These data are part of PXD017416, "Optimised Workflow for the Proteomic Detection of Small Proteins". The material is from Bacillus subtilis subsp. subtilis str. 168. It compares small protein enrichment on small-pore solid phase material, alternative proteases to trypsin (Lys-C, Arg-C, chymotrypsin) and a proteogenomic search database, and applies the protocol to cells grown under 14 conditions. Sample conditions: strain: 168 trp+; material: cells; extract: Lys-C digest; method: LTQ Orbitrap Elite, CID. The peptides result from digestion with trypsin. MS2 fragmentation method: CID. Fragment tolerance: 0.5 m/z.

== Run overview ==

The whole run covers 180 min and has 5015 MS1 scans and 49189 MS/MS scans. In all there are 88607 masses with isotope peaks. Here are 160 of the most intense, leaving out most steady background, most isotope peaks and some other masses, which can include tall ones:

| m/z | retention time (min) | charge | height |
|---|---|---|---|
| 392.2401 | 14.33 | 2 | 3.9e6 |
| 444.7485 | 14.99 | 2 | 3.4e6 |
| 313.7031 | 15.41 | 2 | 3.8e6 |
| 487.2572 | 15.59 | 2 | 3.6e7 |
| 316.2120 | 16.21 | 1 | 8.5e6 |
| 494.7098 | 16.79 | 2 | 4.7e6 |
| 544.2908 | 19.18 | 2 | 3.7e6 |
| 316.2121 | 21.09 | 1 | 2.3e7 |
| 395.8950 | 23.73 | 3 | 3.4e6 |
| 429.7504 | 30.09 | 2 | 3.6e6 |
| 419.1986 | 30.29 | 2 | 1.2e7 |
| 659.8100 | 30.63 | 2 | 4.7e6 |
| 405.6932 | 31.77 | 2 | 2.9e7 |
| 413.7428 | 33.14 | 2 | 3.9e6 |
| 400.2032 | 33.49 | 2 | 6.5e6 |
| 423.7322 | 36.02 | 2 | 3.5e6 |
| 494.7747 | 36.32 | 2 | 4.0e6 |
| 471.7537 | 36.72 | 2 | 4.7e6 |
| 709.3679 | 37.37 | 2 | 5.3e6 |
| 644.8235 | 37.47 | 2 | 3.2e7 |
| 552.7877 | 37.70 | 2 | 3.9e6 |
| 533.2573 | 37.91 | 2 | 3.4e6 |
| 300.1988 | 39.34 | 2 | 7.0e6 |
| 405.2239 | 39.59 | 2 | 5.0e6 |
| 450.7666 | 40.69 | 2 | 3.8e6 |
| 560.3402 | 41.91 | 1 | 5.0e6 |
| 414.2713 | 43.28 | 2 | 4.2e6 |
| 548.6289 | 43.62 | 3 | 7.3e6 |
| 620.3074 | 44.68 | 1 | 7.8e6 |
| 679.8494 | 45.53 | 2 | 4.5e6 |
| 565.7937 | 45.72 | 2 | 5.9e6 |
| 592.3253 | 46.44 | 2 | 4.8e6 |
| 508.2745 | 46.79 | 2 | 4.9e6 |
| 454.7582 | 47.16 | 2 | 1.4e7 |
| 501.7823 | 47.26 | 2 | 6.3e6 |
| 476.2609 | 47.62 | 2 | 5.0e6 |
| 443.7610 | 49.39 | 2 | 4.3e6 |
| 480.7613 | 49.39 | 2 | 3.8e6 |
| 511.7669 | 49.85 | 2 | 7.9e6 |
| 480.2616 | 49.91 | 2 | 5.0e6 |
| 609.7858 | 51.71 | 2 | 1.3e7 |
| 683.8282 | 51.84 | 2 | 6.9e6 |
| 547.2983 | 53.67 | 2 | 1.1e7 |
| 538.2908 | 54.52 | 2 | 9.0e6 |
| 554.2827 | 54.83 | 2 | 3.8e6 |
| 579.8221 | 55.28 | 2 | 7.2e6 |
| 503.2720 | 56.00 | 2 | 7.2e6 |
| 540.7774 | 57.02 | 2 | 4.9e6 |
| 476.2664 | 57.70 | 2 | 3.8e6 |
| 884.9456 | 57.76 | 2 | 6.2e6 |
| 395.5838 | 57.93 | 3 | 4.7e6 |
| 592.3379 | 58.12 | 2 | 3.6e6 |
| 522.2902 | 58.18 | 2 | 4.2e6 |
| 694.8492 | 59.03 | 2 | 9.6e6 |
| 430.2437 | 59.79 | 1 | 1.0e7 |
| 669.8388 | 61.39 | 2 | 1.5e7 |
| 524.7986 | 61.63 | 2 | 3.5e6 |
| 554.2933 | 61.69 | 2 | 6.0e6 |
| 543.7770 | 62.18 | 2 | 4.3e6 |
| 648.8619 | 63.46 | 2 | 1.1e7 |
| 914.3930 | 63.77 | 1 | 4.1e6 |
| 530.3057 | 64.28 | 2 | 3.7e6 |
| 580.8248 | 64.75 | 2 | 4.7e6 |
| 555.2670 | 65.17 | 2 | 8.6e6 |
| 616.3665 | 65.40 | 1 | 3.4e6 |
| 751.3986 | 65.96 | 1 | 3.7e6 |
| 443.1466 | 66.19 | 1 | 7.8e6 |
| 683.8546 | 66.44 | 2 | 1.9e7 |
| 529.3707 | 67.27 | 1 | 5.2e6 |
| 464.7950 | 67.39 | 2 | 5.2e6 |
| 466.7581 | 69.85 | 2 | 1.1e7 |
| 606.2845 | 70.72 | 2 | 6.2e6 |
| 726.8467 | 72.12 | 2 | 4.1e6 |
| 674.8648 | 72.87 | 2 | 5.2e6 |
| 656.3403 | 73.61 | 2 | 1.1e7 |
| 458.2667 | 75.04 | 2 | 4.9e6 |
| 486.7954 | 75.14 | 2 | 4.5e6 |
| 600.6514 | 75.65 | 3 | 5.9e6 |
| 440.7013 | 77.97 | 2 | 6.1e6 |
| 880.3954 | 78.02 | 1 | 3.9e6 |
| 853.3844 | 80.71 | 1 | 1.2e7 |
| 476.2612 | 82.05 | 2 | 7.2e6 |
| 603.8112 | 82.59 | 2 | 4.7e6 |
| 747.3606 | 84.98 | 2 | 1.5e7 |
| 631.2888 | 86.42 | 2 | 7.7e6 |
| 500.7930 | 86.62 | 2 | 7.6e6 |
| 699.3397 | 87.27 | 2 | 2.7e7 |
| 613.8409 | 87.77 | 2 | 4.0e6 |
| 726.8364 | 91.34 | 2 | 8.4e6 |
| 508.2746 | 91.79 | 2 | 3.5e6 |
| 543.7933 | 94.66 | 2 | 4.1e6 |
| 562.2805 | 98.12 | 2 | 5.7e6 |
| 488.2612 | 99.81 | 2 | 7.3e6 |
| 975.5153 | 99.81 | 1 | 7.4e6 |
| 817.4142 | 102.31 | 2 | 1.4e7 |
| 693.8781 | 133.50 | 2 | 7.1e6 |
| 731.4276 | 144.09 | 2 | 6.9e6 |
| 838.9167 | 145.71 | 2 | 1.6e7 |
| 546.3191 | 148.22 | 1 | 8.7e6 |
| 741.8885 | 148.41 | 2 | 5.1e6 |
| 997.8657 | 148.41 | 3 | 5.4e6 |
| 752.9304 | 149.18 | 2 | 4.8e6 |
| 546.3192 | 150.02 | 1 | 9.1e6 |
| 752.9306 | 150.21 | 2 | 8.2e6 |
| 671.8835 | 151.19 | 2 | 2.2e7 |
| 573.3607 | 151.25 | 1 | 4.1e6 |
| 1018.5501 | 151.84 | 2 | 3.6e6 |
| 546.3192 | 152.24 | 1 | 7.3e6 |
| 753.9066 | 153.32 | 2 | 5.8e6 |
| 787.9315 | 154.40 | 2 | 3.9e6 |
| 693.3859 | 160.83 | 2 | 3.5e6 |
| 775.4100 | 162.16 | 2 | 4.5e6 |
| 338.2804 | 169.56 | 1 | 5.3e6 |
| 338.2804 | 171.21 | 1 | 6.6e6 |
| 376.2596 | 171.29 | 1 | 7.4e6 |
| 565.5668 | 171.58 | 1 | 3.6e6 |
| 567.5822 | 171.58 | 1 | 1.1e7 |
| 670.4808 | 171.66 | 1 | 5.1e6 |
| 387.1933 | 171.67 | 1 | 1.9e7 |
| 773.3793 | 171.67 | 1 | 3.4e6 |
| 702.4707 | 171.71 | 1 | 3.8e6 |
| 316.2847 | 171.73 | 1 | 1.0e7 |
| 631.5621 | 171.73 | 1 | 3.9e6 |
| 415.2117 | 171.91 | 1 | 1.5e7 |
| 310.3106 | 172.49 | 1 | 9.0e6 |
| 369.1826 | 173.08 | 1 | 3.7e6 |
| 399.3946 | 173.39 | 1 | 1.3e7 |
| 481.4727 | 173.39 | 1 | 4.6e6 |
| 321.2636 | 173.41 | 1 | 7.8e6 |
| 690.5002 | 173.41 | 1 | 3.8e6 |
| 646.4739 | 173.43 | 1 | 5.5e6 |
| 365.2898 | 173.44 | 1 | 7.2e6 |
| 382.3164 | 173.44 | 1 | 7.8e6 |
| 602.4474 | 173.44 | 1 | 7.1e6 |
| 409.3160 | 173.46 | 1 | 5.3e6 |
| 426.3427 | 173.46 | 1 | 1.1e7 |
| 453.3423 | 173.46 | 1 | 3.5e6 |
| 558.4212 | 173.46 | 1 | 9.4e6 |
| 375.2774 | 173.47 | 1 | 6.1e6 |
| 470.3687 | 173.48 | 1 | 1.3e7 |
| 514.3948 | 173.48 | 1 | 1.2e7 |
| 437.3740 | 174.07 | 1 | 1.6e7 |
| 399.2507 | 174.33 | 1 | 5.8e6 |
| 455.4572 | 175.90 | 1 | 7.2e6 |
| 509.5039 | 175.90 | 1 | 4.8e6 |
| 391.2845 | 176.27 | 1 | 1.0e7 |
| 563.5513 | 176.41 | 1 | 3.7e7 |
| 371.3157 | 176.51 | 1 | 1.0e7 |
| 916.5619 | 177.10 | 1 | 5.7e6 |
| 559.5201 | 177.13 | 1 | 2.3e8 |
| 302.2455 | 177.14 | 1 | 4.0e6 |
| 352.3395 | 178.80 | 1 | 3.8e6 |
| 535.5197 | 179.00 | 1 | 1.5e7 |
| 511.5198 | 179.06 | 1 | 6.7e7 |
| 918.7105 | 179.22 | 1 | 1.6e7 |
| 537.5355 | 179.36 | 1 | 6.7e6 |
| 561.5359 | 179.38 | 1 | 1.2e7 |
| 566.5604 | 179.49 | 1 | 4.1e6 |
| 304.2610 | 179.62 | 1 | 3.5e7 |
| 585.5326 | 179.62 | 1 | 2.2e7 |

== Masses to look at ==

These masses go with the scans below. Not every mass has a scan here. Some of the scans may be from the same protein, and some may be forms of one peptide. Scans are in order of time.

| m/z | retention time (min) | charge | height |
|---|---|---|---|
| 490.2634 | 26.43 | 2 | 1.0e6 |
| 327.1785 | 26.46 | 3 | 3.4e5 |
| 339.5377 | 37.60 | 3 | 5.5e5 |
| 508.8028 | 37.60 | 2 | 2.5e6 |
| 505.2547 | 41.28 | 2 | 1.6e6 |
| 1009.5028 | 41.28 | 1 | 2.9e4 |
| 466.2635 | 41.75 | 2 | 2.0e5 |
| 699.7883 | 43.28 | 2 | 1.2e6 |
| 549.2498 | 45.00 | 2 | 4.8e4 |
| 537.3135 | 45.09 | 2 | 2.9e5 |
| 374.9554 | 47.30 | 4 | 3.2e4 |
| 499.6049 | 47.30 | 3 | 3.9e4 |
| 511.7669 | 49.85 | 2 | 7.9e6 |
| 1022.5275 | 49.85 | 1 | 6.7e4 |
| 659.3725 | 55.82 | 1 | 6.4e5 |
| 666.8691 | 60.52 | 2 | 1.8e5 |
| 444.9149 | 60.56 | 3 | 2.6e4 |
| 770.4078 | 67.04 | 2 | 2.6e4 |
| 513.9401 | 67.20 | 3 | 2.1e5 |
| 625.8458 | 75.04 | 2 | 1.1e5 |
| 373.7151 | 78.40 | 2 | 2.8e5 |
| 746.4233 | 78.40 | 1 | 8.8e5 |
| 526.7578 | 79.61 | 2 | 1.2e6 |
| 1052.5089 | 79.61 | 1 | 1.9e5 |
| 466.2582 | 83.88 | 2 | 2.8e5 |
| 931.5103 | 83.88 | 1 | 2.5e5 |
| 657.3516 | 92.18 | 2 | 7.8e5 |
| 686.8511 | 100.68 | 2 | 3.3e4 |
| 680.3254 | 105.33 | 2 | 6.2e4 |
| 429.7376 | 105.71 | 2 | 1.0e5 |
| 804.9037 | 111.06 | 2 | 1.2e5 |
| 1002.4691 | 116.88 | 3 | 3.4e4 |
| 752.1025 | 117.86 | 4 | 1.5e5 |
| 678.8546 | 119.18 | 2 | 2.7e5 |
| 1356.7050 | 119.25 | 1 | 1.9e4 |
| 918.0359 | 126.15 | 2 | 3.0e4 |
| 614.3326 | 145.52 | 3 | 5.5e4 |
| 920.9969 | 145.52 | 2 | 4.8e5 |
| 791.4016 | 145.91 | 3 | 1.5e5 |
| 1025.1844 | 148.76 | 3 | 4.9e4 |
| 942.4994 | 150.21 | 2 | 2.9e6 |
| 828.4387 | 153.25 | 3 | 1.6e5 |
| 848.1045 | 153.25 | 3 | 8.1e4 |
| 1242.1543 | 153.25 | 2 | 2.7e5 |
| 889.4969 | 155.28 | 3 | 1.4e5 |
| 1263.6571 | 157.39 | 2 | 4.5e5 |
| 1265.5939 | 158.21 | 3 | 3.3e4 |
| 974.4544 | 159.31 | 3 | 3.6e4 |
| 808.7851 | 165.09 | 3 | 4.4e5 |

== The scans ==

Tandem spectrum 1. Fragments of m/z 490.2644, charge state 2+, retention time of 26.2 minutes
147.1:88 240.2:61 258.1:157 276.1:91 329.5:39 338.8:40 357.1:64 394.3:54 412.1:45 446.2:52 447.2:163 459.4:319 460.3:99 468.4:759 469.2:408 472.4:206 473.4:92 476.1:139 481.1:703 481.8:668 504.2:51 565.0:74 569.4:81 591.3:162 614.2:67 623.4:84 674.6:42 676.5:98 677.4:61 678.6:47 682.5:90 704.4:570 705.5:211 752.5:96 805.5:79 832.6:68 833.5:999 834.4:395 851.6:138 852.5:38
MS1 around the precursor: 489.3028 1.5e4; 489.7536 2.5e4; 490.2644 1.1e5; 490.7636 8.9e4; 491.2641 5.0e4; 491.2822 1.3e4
Top hit: AREFSLEK - confident, 99%
Annotation: 147.1 is y1; 258.1 is y2-H2O; 276.1 is y2; 357.1 is b3; 481.1 is prec-H2O++; 504.2 is b4; 591.3 is b5; 623.4 is y5; 704.4 is b6; 705.5 is b6 13C; 752.5 is y6; 833.5 is b7; 834.4 is b7 13C

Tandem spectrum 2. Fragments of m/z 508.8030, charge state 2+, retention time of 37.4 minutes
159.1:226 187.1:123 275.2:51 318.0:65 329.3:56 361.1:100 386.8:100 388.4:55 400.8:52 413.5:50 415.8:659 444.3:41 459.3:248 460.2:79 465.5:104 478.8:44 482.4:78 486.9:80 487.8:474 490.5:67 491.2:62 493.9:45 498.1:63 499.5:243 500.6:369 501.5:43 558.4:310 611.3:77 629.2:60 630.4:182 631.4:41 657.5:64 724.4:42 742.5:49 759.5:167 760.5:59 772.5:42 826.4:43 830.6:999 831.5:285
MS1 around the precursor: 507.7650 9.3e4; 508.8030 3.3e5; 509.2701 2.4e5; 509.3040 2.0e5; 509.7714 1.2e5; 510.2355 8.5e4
Top hit: SVAEEIIKK - confident, 99%
Annotation: 159.1 is a2; 187.1 is b2; 275.2 is y2; 388.4 is y3; 415.8 is y7++; 465.5 is y8++; 499.5 is prec-H2O++; 500.6 is prec-NH3++; 611.3 is b6-H2O; 629.2 is b6; 630.4 is y5; 631.4 is y5 13C; 724.4 is b7-H2O; 759.5 is y6; 760.5 is y6 13C; 830.6 is y7; 831.5 is y7 13C

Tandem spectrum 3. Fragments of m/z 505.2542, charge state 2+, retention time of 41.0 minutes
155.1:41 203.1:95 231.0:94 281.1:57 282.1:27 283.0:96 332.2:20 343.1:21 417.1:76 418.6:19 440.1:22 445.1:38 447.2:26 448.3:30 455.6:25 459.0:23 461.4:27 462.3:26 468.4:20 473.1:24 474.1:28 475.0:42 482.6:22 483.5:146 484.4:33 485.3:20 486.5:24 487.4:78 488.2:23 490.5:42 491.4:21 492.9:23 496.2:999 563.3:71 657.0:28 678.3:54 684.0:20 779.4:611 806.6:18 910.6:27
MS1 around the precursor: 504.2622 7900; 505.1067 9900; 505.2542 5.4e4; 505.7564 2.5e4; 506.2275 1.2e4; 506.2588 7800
Top hit: VMTDPYVGK - confident, 98%
Annotation: 203.1 is a2; 231.0 is b2; 332.2 is b3; 447.2 is b4; 496.2 is prec-H2O++; 563.3 is y5; 678.3 is y6; 779.4 is y7; 910.6 is y8

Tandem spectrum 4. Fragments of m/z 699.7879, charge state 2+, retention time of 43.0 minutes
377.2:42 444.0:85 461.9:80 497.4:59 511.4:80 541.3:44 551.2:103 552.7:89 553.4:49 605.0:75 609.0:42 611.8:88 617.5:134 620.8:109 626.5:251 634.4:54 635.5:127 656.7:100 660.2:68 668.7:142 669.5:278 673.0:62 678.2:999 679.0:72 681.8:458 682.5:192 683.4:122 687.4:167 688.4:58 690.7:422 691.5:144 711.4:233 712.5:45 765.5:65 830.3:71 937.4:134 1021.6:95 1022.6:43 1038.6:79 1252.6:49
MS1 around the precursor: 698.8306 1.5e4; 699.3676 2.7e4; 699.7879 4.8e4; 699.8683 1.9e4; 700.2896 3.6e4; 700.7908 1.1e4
Top hit: (+43.01)-DTTTGDTLC(+57.02)DEK - likely, 80%
Annotation: 444.0 is b4-H2O; 551.2 is y4; 611.8 is y11-H2O++; 620.8 is y11++; 634.4 is b6; 690.7 is prec-H2O++; 765.5 is y6; 830.3 is b8-H2O; 937.4 is y8; 1038.6 is y9; 1252.6 is b11

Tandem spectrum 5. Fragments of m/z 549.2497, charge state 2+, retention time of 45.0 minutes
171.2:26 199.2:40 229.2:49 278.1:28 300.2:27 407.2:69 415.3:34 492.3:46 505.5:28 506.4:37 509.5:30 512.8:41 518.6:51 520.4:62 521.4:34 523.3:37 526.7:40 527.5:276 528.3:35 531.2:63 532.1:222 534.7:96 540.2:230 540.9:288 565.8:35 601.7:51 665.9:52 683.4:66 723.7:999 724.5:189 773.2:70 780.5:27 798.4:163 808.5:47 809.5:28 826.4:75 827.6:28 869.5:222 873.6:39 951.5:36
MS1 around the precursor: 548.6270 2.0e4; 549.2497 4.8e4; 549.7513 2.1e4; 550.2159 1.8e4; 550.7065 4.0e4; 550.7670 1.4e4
Top hit: NNADYIEMK - confident, 99%
Annotation: 229.2 is b2; 278.1 is y2; 300.2 is b3; 407.2 is y3; 415.3 is b4; 492.3 is y8++; 520.4 is y4; 540.2 is prec-H2O++; 683.4 is y5; 798.4 is y6; 869.5 is y7; 951.5 is b8

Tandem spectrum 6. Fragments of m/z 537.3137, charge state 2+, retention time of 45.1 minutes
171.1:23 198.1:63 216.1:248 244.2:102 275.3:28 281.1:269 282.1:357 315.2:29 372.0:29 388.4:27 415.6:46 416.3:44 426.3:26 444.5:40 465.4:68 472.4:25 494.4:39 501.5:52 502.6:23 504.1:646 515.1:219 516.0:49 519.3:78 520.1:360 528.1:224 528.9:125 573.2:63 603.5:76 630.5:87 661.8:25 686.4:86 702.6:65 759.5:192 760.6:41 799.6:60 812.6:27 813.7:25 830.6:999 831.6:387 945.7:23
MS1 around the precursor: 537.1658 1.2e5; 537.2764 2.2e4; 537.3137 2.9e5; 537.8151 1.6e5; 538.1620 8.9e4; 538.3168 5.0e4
Relative to scan 2, this peptide measures about 57.02 Da heavier. Shared peaks include scan 2's y2, y3, y5, y6, y7 and y8++. Moved by the same mass: scan 2's b2 to 244.2, b6 to 686.4.
Top hit: (+57.02)-SVAEEIIKK - likely, 75%
Annotation: 216.1 is a2; 244.2 is b2; 275.3 is y2; 315.2 is b3; 388.4 is y3; 426.3 is b4-H2O; 465.4 is y8++; 501.5 is y4; 502.6 is y4 13C; 528.1 is prec-H2O++; 573.2 is b5; 630.5 is y5; 686.4 is b6; 759.5 is y6; 760.6 is y6 13C; 799.6 is b7; 812.6 is y7-H2O; 830.6 is y7; 831.6 is y7 13C

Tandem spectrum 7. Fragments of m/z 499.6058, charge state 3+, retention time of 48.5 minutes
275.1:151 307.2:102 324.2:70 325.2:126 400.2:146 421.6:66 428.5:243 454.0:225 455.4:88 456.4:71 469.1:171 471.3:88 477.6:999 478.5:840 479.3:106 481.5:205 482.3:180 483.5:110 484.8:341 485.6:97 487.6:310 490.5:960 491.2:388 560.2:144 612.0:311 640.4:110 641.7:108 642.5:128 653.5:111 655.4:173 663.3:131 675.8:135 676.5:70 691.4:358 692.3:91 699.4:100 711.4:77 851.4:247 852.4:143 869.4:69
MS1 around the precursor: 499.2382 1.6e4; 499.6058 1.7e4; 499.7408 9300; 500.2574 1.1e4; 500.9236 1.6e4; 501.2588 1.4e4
Top hit: TRNIGIMAHIDAGK - confident, 99%
Annotation: 275.1 is y3; 421.6 is y8++; 612.0 is b11++; 640.4 is y6; 655.4 is b6; 675.8 is b13++; 711.4 is y7

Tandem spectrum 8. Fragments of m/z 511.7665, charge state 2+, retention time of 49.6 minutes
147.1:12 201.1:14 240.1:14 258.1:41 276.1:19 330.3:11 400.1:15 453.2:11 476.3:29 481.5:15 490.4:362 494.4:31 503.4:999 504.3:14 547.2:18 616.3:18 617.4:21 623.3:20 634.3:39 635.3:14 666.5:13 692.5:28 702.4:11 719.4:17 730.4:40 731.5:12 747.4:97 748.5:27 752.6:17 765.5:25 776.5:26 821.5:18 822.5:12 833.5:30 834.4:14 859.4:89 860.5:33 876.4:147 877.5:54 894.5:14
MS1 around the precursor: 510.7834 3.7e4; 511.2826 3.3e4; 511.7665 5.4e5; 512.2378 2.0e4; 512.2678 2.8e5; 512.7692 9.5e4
Against scan 1, this peptide measures about 43.00 Da heavier. Shared peaks include scan 1's y1, y2 and y5. Shifted by that mass: scan 1's b5 to 634.3, b6 to 747.4, b7 to 876.4.
Top hit: (+43.01)-AREFSLEK - probable, 85%
Annotation: 147.1 is y1; 258.1 is y2-H2O; 276.1 is y2; 476.3 is y4; 617.4 is b5-NH3; 623.3 is y5; 634.3 is b5; 635.3 is b5 13C; 730.4 is b6-NH3; 731.5 is b6-NH3 13C; 747.4 is b6; 748.5 is b6 13C; 859.4 is b7-NH3; 860.5 is b7-NH3 13C; 876.4 is b7; 877.5 is b7 13C

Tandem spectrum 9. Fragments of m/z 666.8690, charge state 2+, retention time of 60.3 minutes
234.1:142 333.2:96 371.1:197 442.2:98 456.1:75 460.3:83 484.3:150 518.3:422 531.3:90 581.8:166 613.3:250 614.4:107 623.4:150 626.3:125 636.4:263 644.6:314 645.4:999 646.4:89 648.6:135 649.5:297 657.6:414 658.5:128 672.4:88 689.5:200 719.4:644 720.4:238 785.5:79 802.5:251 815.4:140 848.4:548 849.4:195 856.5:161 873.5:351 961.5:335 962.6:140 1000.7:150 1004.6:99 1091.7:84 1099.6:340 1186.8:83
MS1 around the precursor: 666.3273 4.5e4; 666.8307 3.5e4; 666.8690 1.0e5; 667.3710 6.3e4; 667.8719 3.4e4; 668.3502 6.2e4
Top hit: VAASMALK(+43.01)NAVSK - probable, 90%
Annotation: 234.1 is y2; 333.2 is y3; 442.2 is b5-H2O; 456.1 is b9-H2O++; 460.3 is b5; 518.3 is y5; 531.3 is b6; 581.8 is y11++; 626.3 is b7-H2O; 657.6 is prec-H2O++; 672.4 is y6-NH3; 689.5 is y6; 785.5 is y7-NH3; 802.5 is y7; 815.4 is b8; 856.5 is y8-NH3; 873.5 is y8; 1000.7 is b10; 1004.6 is y9; 1091.7 is y10; 1099.6 is b11; 1186.8 is b12

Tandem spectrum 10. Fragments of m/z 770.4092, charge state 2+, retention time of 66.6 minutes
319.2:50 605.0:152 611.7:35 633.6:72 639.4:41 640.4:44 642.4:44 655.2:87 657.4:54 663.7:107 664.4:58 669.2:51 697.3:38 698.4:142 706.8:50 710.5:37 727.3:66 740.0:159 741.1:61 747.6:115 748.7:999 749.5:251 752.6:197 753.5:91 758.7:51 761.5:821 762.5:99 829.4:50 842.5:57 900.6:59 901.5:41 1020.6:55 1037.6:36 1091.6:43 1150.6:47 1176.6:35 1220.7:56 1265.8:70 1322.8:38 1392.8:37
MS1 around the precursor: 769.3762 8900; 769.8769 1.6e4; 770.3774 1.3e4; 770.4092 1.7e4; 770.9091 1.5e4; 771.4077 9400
Top hit: (+43.01)-TRNIGIMAHIDAGK - possible, 60%
Annotation: 640.4 is y6; 698.4 is b6; 761.5 is prec-H2O++; 829.4 is b7; 842.5 is y8; 900.6 is b8; 901.5 is b8 13C; 1020.6 is b9-NH3; 1037.6 is b9; 1150.6 is b10; 1265.8 is b11

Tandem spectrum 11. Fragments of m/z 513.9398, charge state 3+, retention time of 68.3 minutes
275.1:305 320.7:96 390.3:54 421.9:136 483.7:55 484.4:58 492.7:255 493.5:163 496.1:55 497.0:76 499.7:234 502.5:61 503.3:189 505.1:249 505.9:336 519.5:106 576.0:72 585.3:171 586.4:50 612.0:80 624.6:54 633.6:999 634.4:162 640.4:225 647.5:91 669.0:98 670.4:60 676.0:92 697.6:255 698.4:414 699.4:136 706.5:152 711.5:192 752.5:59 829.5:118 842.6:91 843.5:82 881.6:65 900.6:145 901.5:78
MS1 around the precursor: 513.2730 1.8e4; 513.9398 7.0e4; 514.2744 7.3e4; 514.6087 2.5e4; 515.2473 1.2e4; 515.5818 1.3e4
Against scan 7, this peptide measures about 43.00 Da heavier. Recurring here: scan 7's y3, y6, y7 and y8++. Shifted by that mass, divided by the ion's charge: that scan's b11++ to 633.6, b13++ to 697.6.
Top hit: (+43.01)-TRNIGIMAHIDAGK - likely, 80%
Annotation: 275.1 is y3; 390.3 is y4; 421.9 is y8++; 503.3 is y5; 519.5 is b9++; 576.0 is b10++; 585.3 is b5; 586.4 is b5 13C; 624.6 is b11-H2O++; 633.6 is b11++; 640.4 is y6; 669.0 is b12++; 697.6 is b13++; 698.4 is b6 or y13++; 711.5 is y7; 829.5 is b7; 842.6 is y8; 900.6 is b8; 901.5 is b8 13C

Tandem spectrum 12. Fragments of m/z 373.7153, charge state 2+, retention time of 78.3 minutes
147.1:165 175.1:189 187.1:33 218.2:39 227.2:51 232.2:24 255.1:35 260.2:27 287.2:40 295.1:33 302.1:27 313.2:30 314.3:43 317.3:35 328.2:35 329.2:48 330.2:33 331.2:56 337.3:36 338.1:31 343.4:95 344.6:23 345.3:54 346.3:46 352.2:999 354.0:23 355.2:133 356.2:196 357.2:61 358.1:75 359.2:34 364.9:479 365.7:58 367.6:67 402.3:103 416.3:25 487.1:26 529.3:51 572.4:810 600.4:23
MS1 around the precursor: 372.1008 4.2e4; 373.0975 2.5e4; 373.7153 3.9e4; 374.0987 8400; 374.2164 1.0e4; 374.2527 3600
Top hit: (+43.01)-MGIALAK - probable, 90%
Annotation: 147.1 is a1 or y1; 175.1 is b1; 218.2 is y2; 232.2 is b2; 314.3 is y3-NH3; 331.2 is y3; 345.3 is b3; 364.9 is prec-H2O++; 402.3 is y4; 416.3 is b4; 529.3 is b5; 572.4 is y6; 600.4 is b6

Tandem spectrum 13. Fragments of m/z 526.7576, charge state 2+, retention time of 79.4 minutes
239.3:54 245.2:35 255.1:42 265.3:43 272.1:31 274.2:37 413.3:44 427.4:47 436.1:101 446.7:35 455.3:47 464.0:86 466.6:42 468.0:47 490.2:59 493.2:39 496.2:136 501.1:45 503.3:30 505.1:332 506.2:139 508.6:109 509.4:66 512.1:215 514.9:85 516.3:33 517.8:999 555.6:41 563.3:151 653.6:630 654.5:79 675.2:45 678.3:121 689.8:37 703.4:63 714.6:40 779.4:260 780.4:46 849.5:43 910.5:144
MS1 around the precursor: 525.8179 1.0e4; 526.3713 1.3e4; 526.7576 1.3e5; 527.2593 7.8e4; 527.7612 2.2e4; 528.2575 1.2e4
Compared with scan 3, this peptide measures about 43.01 Da heavier. Shared peaks include that scan's y5, y6, y7 and y8. Shifted by that mass: that scan's b2 to 274.2, b4 to 490.2.
Top hit: (+43.01)-VMTDPYVGK - probable, 85%
Annotation: 274.2 is b2; 490.2 is b4; 517.8 is prec-H2O++; 563.3 is y5; 678.3 is y6; 779.4 is y7; 780.4 is y7 13C; 849.5 is b7; 910.5 is y8

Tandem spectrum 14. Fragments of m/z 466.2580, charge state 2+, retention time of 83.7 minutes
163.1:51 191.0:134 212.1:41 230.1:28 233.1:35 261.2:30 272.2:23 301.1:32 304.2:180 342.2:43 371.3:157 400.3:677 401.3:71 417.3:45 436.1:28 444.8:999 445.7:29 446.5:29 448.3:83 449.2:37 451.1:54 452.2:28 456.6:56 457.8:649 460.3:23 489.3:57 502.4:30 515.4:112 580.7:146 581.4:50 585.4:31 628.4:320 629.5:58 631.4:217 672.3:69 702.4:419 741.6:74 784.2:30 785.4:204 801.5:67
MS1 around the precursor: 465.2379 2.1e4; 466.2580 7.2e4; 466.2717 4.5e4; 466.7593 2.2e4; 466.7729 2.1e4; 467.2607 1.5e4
Top hit: (+43.01)-SVAEEIIK - probable, 85%
Annotation: 212.1 is b2-H2O; 230.1 is b2; 301.1 is b3; 502.4 is y4; 631.4 is y5; 672.3 is b6; 702.4 is y6; 785.4 is b7; 801.5 is y7

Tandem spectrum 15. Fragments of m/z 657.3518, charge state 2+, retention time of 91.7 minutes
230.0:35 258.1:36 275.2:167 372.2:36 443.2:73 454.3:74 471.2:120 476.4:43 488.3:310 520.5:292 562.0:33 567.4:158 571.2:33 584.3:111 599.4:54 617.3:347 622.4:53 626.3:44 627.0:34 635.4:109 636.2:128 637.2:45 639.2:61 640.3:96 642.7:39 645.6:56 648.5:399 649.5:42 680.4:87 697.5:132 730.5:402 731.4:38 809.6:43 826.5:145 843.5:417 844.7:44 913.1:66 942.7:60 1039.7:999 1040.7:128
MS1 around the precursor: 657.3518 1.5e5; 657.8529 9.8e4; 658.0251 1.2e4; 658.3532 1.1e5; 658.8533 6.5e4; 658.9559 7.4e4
Top hit: C(+57.02)NPVLLEPIMK - confident, 99%
Annotation: 258.1 is b2-NH3; 275.2 is b2; 372.2 is b3; 443.2 is a4; 454.3 is b4-NH3; 471.2 is b4; 488.3 is y4; 520.5 is y9++; 567.4 is b5-NH3; 584.3 is b5; 599.4 is y5-H2O; 617.3 is y5; 648.5 is prec-H2O++; 680.4 is b6-NH3; 697.5 is b6; 730.5 is y6; 731.4 is y6 13C; 826.5 is b7; 843.5 is y7; 844.7 is y7 13C; 942.7 is y8; 1039.7 is y9; 1040.7 is y9 13C

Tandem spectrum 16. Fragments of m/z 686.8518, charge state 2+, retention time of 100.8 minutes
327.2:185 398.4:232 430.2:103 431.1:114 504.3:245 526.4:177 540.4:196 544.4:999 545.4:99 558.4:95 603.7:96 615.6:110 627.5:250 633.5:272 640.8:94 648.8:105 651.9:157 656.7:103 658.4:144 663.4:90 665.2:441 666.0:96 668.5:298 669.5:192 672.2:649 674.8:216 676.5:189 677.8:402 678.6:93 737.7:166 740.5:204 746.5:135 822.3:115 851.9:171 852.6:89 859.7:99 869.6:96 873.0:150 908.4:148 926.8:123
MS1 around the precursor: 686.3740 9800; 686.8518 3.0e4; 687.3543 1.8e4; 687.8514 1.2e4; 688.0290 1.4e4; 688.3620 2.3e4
Top hit: (+43.01)-C(+57.02)NPVLLEPIM(+15.99)K - unlikely, 35%
Annotation: 398.4 is b3-NH3; 504.3 is y4; 627.5 is b5; 633.5 is y5; 677.8 is prec-H2O++; 740.5 is b6; 746.5 is y6; 852.6 is b7-NH3; 859.7 is y7; 869.6 is b7

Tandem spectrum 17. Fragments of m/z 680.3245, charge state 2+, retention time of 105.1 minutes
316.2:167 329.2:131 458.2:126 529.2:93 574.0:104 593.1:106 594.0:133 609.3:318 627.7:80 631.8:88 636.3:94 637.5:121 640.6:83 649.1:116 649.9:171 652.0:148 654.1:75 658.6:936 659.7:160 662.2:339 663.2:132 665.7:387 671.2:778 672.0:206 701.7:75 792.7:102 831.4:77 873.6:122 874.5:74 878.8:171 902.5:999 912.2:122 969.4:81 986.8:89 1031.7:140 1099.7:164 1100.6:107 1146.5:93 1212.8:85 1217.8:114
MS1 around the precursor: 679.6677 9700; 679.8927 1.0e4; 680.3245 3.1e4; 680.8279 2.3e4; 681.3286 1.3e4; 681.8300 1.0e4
Top hit: (+43.01)-VADEPFEGDPLK - probable, 85%
Annotation: 329.2 is b3; 458.2 is b4; 529.2 is y5; 574.0 is y10++; 609.3 is y11++; 658.6 is y6; 659.7 is y6 13C; 671.2 is prec-H2O++; 831.4 is b7; 902.5 is y8; 1031.7 is y9; 1146.5 is y10; 1217.8 is y11

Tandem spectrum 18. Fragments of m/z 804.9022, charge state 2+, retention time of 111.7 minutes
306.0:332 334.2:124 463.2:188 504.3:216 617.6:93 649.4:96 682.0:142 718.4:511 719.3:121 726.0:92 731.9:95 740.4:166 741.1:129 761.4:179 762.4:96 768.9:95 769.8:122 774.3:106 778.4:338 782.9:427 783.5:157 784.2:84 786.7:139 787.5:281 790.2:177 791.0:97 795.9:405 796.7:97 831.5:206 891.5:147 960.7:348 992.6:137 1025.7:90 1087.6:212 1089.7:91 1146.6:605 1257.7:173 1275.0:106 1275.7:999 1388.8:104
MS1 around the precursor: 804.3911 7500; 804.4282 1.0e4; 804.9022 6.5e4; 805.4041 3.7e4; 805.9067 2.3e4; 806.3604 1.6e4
Top hit: (+57.02)-YLEGEEITIDELK - likely, 80%
Annotation: 334.2 is b2; 463.2 is b3; 504.3 is y4; 617.6 is y5; 649.4 is b5; 718.4 is y6; 719.3 is y6 13C; 778.4 is b6; 795.9 is prec-H2O++; 831.5 is y7; 891.5 is b7; 960.7 is y8; 992.6 is b8; 1087.6 is b9-H2O; 1089.7 is y9; 1146.6 is y10; 1257.7 is y11-H2O; 1275.7 is y11; 1388.8 is y12

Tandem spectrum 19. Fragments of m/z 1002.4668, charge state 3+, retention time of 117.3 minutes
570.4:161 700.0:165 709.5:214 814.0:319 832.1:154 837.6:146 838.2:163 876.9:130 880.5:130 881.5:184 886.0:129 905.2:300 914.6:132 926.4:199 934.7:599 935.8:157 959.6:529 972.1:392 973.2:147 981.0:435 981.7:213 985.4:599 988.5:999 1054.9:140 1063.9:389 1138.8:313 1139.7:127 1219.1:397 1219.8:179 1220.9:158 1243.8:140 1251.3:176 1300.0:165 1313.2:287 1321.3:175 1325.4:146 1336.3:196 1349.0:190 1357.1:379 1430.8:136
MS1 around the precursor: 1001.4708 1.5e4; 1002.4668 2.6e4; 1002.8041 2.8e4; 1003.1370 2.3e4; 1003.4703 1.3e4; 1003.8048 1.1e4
Top hit: (+43.01)-GTRPDTNEEIERHSSDEEPFSALAFK - unlikely, 35%
Annotation: 709.5 is b18+++; 876.9 is b15++; 880.5 is y8; 905.2 is b24+++; 914.6 is b8; 934.7 is b16++; 1063.9 is b18++; 1138.8 is y10; 1139.7 is y10 13C; 1321.3 is b23++; 1357.1 is b24++

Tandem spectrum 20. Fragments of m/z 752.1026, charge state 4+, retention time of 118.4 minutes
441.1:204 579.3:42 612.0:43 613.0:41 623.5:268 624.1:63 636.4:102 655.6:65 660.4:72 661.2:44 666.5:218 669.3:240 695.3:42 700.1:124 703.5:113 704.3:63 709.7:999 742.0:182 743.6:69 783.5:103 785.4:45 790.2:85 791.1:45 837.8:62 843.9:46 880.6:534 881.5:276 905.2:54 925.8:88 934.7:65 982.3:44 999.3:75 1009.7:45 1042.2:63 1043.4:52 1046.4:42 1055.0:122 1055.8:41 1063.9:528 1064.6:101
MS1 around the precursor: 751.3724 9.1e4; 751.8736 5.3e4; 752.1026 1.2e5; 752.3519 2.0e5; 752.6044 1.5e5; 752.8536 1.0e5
Top hit: (+43.01)-GTRPDTNEEIERHSSDEEPFSALAFK - unlikely, 30%
Annotation: 441.1 is y8++; 623.5 is b16+++; 636.4 is y6; 666.5 is b17+++; 709.7 is b18+++; 742.0 is b19+++; 783.5 is y7; 785.4 is b7; 790.2 is b13++; 880.6 is y8; 881.5 is y8 13C; 925.8 is y16++ or b16-H2O++; 934.7 is b16++; 982.3 is y17++; 1009.7 is y9; 1043.4 is b9; 1063.9 is b18++

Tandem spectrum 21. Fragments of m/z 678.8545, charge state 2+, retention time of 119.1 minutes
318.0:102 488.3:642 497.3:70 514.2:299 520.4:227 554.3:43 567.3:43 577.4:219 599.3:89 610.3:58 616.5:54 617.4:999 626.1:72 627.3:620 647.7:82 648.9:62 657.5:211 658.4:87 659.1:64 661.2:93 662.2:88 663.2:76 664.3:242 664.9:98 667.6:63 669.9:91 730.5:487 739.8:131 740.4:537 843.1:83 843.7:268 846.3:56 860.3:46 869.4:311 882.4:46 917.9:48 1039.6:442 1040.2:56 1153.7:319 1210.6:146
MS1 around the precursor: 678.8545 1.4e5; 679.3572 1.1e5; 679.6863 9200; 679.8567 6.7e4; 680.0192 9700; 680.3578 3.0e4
Relative to scan 15, this peptide measures about 43.01 Da heavier. The peaks in common include that scan's y4, y5, y6, y9 and y9++. Shifted by that mass: scan 15's b2 to 318.0, b4 to 514.2, b5 to 627.3, b6 to 740.4, b7 to 869.4.
Top hit: (+43.01)-C(+57.02)NPVLLEPIMK - probable, 90%
Annotation: 318.0 is b2; 488.3 is y4; 497.3 is b4-NH3; 514.2 is b4; 520.4 is y9++; 577.4 is y10++; 599.3 is a5 or y5-H2O; 610.3 is b5-NH3; 617.4 is y5; 627.3 is b5; 669.9 is prec-H2O++; 730.5 is y6; 740.4 is b6; 869.4 is b7; 1039.6 is y9; 1153.7 is y10; 1210.6 is b10

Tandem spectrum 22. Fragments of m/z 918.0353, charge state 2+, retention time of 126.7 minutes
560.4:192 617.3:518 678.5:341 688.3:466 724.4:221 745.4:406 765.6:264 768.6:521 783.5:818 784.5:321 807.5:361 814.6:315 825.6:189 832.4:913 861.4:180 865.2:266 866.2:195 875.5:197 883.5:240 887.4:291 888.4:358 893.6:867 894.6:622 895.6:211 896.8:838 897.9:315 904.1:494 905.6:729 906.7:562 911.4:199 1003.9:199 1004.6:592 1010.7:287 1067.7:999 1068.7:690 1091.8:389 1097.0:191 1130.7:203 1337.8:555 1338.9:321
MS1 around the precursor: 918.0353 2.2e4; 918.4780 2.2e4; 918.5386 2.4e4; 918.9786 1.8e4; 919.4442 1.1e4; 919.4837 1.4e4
Top hit: TALLVGGGVGVPPLQELSK - probable, 90%
Annotation: 768.6 is b9; 814.6 is y7; 825.6 is b10; 832.4 is y17++; 911.4 is y8; 1003.9 is b12-H2O; 1010.7 is y9; 1067.7 is y10; 1068.7 is y10 13C; 1337.8 is y14; 1338.9 is y14 13C

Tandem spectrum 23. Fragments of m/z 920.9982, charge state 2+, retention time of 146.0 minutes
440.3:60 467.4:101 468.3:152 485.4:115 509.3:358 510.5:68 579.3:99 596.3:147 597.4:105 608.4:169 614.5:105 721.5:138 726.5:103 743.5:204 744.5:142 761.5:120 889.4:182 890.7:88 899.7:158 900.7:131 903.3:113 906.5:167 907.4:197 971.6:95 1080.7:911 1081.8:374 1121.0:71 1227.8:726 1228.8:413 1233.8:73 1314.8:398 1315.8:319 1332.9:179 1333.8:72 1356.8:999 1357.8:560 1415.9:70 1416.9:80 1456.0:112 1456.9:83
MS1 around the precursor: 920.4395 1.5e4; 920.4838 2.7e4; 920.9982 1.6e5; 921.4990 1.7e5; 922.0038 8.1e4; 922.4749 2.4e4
Top hit: GTLNVEFYPVLVGSAFK - probable, 90%
Annotation: 467.4 is b5-H2O; 468.3 is b5-NH3; 485.4 is b5; 509.3 is y5; 510.5 is y5 13C; 596.3 is b6-H2O; 608.4 is y6; 614.5 is b6; 721.5 is y7; 743.5 is b7-H2O; 761.5 is b7; 899.7 is y9-H2O; 906.5 is b8-H2O; 1080.7 is y10; 1081.8 is y10 13C; 1227.8 is y11; 1228.8 is y11 13C; 1233.8 is b11; 1314.8 is b12-H2O; 1315.8 is b12-H2O 13C; 1332.9 is b12; 1333.8 is b12 13C; 1356.8 is y12; 1357.8 is y12 13C; 1456.0 is y13; 1456.9 is y13 13C

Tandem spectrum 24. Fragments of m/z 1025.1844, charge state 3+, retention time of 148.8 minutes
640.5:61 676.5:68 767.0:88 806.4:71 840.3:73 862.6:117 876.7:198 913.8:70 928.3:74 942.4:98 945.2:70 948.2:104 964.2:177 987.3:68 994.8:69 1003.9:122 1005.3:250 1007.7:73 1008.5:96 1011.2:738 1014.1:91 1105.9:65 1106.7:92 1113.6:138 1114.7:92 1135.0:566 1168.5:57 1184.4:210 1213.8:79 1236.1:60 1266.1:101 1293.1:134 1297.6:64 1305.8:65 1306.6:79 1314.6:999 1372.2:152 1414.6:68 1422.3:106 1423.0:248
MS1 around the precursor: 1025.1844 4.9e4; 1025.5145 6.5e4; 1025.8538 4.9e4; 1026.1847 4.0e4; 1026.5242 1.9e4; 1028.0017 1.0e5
Top hit: VMTDPYVGK(+43.01)LTFFRVYSGTLDSGSYVK - possible, 40%
Annotation: 640.5 is y6; 806.4 is b7; 840.3 is y15++; 876.7 is y23+++; 913.8 is y16++; 964.2 is y17++; 1008.5 is y10-H2O; 1105.9 is y19++; 1113.6 is y11; 1114.7 is y11 13C; 1135.0 is y20++; 1184.4 is y21++; 1266.1 is y22++; 1314.6 is y23++; 1414.6 is b25++; 1422.3 is y25++

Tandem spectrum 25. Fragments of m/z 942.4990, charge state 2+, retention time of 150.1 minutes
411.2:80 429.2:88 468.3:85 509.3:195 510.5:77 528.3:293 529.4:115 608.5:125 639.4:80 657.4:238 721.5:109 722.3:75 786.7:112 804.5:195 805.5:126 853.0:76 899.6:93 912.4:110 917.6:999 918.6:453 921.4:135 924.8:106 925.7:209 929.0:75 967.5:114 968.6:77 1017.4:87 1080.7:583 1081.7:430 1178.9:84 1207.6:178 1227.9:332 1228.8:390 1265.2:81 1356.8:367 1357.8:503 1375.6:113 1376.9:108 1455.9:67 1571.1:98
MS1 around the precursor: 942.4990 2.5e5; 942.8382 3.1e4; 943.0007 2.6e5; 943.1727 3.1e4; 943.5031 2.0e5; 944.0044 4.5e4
Compared with scan 23, the neutral mass is about 43.00 Da heavier. The peaks in common include that scan's y5, y6, y7, y10, y11, y12 and y13. Moved by the same mass: that scan's b5 to 528.3, b6 to 657.4, b7 to 804.5.
Top hit: (+43.01)-GTLNVEFYPVLVGSAFK - likely, 80%
Annotation: 411.2 is y8++ or b4-H2O; 429.2 is b4; 509.3 is y5; 510.5 is y5 13C; 528.3 is b5; 529.4 is b5 13C; 608.5 is y6; 639.4 is b6-H2O; 657.4 is b6; 721.5 is y7; 804.5 is b7; 805.5 is b7 13C; 899.6 is y9-H2O; 917.6 is y9; 918.6 is y9 13C; 967.5 is b8; 968.6 is b8 13C; 1080.7 is y10; 1081.7 is y10 13C; 1227.9 is y11; 1356.8 is y12; 1357.8 is b12-H2O; 1455.9 is y13

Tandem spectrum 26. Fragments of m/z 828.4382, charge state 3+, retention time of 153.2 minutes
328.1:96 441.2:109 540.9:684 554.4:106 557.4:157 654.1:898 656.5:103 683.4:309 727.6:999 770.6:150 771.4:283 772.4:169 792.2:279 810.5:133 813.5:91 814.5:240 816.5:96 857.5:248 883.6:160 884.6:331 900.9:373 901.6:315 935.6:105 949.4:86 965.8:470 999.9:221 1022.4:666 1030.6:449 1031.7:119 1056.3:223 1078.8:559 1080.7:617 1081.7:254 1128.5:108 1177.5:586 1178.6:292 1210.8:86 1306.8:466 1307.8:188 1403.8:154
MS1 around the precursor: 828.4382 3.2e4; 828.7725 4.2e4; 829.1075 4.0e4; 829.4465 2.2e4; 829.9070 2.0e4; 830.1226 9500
Top hit: DLVILESMEFPEPVIDVAIEPK - confident, 99%
Annotation: 328.1 is b3; 441.2 is b4; 540.9 is y10++; 554.4 is b5; 557.4 is y5; 654.1 is y12++; 656.5 is y6; 683.4 is b6; 727.6 is y13++; 770.6 is b7; 771.4 is y7; 772.4 is y7 13C; 792.2 is y14++; 883.6 is b8-H2O; 884.6 is y8; 900.9 is y16++; 901.6 is b8; 965.8 is y17++; 999.9 is b18++; 1022.4 is y18++; 1030.6 is b9; 1031.7 is b9 13C; 1056.3 is b19++; 1078.8 is y19++; 1080.7 is y10; 1081.7 is y10 13C; 1128.5 is y20++; 1177.5 is b10; 1178.6 is b10 13C; 1306.8 is y12; 1307.8 is y12 13C; 1403.8 is b12

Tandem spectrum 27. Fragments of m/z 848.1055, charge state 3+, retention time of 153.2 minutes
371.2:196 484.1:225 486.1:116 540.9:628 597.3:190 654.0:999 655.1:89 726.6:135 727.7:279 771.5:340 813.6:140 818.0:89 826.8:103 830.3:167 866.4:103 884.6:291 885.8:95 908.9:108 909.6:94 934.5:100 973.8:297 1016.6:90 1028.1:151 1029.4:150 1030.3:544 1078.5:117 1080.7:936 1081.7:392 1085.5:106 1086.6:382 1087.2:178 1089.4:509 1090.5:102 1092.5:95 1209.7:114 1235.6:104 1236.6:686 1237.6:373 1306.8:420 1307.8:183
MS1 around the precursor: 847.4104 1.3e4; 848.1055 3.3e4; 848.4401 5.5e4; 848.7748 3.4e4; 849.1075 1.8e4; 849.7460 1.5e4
Relative to scan 26, this peptide measures about 59.00 Da heavier. The peaks in common include that scan's y7, y8, y10, y10++, y12, y12++ and y13++. Moved by the same mass, divided by the ion's charge: that scan's b9 to 1089.4, b10 to 1236.6, b18++ to 1029.4, b19++ to 1085.5.
Top hit: (+43.01)-DLVILESM(+15.99)EFPEPVIDVAIEPK - probable, 85%
Annotation: 371.2 is b3; 484.1 is b4; 486.1 is y4; 540.9 is y10++; 597.3 is b5; 654.0 is y12++; 726.6 is b6; 727.7 is y13++; 771.5 is y7; 813.6 is b7; 830.3 is b14++; 866.4 is y8-H2O; 884.6 is y8; 885.8 is y8 13C; 908.9 is y16++; 973.8 is y17++; 1029.4 is b18++; 1030.3 is y18++; 1080.7 is y10; 1081.7 is y10 13C; 1085.5 is b19++; 1086.6 is y19++; 1089.4 is b9; 1090.5 is b9 13C; 1209.7 is y11; 1236.6 is b10; 1237.6 is b10 13C; 1306.8 is y12; 1307.8 is y12 13C

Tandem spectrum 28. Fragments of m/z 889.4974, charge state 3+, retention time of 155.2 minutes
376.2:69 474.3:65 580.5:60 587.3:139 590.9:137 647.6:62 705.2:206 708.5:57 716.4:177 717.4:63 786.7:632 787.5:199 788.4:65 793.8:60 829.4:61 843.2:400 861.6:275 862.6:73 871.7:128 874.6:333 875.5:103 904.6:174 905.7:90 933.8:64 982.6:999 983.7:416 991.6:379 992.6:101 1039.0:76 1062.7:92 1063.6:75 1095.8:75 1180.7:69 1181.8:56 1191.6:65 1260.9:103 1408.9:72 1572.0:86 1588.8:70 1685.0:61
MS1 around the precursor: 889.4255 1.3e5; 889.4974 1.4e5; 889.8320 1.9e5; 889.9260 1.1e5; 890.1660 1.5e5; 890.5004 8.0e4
Top hit: (+43.01)-NKGVQLVLDAVLDYLPAPTDVAAIK - unlikely, 30%
Annotation: 590.9 is b11++; 647.6 is b12++; 705.2 is b13++; 786.7 is b14++; 793.8 is y15++; 829.4 is y16++; 843.2 is b15++; 982.6 is y10; 983.7 is y10 13C; 1095.8 is y11; 1180.7 is b11; 1181.8 is b11 13C; 1191.6 is y23++; 1260.9 is b24++; 1408.9 is b13; 1572.0 is b14; 1685.0 is b15

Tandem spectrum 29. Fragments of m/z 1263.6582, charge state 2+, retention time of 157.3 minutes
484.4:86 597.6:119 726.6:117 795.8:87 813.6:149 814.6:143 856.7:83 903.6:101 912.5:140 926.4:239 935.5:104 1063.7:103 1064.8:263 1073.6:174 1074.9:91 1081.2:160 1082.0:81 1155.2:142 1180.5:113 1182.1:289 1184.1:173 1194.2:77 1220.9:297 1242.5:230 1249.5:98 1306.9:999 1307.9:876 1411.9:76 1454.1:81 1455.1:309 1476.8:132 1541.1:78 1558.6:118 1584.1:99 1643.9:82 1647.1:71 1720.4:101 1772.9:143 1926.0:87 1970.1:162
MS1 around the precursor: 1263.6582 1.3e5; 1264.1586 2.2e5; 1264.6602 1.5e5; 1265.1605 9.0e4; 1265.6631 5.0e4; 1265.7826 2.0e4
Top hit: (+43.01)-DLVILESMEFPEPVIDVAIEPK - possible, 40%
Annotation: 484.4 is b4; 597.6 is b5; 726.6 is b6; 813.6 is b7; 1063.7 is y10-NH3; 1073.6 is b9; 1220.9 is b10; 1306.9 is y12; 1307.9 is y12 13C; 1454.1 is y13; 1970.1 is b17

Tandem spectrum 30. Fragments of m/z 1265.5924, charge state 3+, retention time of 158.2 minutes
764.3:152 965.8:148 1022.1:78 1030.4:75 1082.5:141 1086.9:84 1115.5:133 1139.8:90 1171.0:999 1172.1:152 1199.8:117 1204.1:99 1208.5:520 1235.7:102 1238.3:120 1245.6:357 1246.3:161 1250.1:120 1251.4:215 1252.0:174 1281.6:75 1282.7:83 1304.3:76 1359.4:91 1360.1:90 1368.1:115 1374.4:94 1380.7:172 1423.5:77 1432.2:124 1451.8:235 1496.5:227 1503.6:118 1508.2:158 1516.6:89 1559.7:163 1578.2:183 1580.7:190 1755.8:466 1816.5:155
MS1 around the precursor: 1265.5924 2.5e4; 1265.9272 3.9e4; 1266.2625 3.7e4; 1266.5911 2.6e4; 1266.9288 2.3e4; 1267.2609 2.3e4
Top hit: (+43.01)-EIPEEYKEQAEELRNSLIEAVC(+57.02)ELDEELMDK - unlikely, 35%
Annotation: 764.3 is y6; 1082.5 is y18++; 1171.0 is y29+++; 1208.5 is b20++ or y30+++; 1281.6 is y10; 1368.1 is y23++; 1380.7 is y11; 1423.5 is y24-H2O++; 1432.2 is y24++; 1451.8 is y12; 1496.5 is y25++; 1516.6 is b25++; 1578.2 is y26++; 1580.7 is y13; 1755.8 is y29++

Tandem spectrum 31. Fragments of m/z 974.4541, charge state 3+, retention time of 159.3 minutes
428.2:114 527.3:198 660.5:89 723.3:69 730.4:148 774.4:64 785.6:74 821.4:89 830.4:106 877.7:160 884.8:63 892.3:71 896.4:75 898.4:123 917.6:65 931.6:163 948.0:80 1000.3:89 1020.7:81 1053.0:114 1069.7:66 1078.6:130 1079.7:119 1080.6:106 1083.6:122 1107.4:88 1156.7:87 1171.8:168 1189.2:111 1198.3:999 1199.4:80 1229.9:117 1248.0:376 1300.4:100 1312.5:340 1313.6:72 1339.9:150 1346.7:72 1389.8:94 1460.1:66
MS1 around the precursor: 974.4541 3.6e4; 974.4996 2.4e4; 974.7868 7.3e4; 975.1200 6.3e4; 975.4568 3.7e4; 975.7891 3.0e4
Top hit: (+43.01)-GVVEVPEVLEEDMIDAFEGC(+57.02)PTDSIK - unlikely, 35%
Annotation: 428.2 is b4; 527.3 is b5; 660.5 is y6; 877.7 is y8; 884.8 is b16++; 1189.2 is y21-H2O++; 1198.3 is y21++; 1248.0 is y22++; 1312.5 is y23++; 1339.9 is y12

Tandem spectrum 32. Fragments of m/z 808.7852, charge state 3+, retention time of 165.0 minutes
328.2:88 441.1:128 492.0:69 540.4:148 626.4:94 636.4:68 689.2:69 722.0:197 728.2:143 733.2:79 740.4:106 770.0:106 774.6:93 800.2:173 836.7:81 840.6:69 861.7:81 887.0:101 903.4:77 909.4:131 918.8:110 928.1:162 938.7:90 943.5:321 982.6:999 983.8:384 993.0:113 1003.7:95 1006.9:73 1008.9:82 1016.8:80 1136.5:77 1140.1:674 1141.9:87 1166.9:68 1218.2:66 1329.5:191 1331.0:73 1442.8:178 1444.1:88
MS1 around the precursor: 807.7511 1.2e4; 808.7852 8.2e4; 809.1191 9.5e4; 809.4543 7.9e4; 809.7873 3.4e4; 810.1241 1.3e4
Top hit: (+43.01)-GVQLVLDAVLDYLPAPTDVAAIK - unlikely, 35%
Annotation: 328.2 is b3; 492.0 is y10++; 540.4 is b5; 636.4 is b6-NH3; 722.0 is b13++; 740.4 is a7; 938.7 is b9; 943.5 is y18++; 982.6 is y10; 983.8 is y10 13C; 993.0 is y19++; 1140.1 is b22++; 1442.8 is b13

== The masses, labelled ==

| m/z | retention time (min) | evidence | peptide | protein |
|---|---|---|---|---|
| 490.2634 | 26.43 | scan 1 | AREFSLEK | fusA |
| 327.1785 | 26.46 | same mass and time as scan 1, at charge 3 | AREFSLEK | fusA |
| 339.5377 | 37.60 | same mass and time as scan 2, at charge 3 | SVAEEIIKK | fusA |
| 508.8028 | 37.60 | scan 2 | SVAEEIIKK | fusA |
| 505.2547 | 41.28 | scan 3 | VMTDPYVGK | fusA |
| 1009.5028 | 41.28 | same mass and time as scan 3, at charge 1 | VMTDPYVGK | fusA |
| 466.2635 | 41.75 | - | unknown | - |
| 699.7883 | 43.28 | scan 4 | (+43.01)-DTTTGDTLC(+57.02)DEK (uncertain) | fusA, if the peptide is right |
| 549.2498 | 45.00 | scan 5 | NNADYIEMK | rsbW |
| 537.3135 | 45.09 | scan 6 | (+57.02)-SVAEEIIKK (uncertain) | fusA, if the peptide is right |
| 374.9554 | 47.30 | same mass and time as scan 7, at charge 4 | TRNIGIMAHIDAGK | fusA |
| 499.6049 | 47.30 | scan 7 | TRNIGIMAHIDAGK | fusA |
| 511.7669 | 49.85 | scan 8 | (+43.01)-AREFSLEK | fusA |
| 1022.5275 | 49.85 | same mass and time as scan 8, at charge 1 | (+43.01)-AREFSLEK | fusA |
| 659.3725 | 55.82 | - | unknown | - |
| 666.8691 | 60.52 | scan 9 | VAASMALK(+43.01)NAVSK | fusA |
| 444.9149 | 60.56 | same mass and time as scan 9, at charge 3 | VAASMALK(+43.01)NAVSK | fusA |
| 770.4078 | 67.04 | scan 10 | (+43.01)-TRNIGIMAHIDAGK (uncertain) | fusA, if the peptide is right |
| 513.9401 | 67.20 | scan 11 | (+43.01)-TRNIGIMAHIDAGK (uncertain) | fusA, if the peptide is right |
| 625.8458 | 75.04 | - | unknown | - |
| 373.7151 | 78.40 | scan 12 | (+43.01)-MGIALAK | fusA |
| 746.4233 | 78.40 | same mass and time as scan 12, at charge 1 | (+43.01)-MGIALAK | fusA |
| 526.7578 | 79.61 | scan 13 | (+43.01)-VMTDPYVGK | fusA |
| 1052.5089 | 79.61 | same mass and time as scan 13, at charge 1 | (+43.01)-VMTDPYVGK | fusA |
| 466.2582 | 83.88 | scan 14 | (+43.01)-SVAEEIIK | fusA |
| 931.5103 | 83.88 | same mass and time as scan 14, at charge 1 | (+43.01)-SVAEEIIK | fusA |
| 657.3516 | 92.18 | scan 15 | C(+57.02)NPVLLEPIMK | fusA |
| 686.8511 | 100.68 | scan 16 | (+43.01)-C(+57.02)NPVLLEPIM(+15.99)K (only a guess) | fusA, if the peptide is right |
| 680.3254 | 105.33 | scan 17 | (+43.01)-VADEPFEGDPLK | fer |
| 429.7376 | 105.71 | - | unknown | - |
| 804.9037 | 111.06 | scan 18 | (+57.02)-YLEGEEITIDELK (uncertain) | fusA, if the peptide is right |
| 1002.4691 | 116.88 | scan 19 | (+43.01)-GTRPDTNEEIERHSSDEEPFSALAFK (only a guess) | fusA, if the peptide is right |
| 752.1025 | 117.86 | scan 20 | (+43.01)-GTRPDTNEEIERHSSDEEPFSALAFK (only a guess) | fusA, if the peptide is right |
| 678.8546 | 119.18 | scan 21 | (+43.01)-C(+57.02)NPVLLEPIMK | fusA |
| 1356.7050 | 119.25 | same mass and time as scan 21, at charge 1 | (+43.01)-C(+57.02)NPVLLEPIMK | fusA |
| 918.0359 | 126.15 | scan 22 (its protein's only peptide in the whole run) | TALLVGGGVGVPPLQELSK | pyrK (rests on one peptide) |
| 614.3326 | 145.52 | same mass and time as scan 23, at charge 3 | GTLNVEFYPVLVGSAFK | fusA |
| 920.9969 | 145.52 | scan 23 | GTLNVEFYPVLVGSAFK | fusA |
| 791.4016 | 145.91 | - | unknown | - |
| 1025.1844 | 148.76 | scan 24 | VMTDPYVGK(+43.01)LTFFRVYSGTLDSGSYVK (only a guess) | fusA, if the peptide is right |
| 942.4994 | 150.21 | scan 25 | (+43.01)-GTLNVEFYPVLVGSAFK (uncertain) | fusA, if the peptide is right |
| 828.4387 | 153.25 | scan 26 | DLVILESMEFPEPVIDVAIEPK | fusA |
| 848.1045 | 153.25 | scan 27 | (+43.01)-DLVILESM(+15.99)EFPEPVIDVAIEPK | fusA |
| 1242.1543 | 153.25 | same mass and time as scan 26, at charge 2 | DLVILESMEFPEPVIDVAIEPK | fusA |
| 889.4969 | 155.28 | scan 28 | (+43.01)-NKGVQLVLDAVLDYLPAPTDVAAIK (only a guess) | fusA, if the peptide is right |
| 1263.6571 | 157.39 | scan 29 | (+43.01)-DLVILESMEFPEPVIDVAIEPK (only a guess) | fusA, if the peptide is right |
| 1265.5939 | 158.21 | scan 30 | (+43.01)-EIPEEYKEQAEELRNSLIEAVC(+57.02)ELDEELMDK (only a guess) | fusA, if the peptide is right |
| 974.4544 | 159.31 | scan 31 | (+43.01)-GVVEVPEVLEEDMIDAFEGC(+57.02)PTDSIK (only a guess) | fer, if the peptide is right |
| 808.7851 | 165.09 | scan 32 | (+43.01)-GVQLVLDAVLDYLPAPTDVAAIK (only a guess) | fusA, if the peptide is right |

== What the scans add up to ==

- Scans 1, 2, 3, 7, 8, 9, 12, 13, 14, 15, 21, 23, 26 and 27: 10 peptides of Elongation factor G (fusA, P80868). These scans cover residues 2-23, 247-263, 315-323, 393-414, 422-428, 582-605 and 680-688 of its 692 residues. Scans 4, 6, 10, 11, 16, 18, 19, 20, 24, 25, 28, 29, 30 and 32 may belong here too.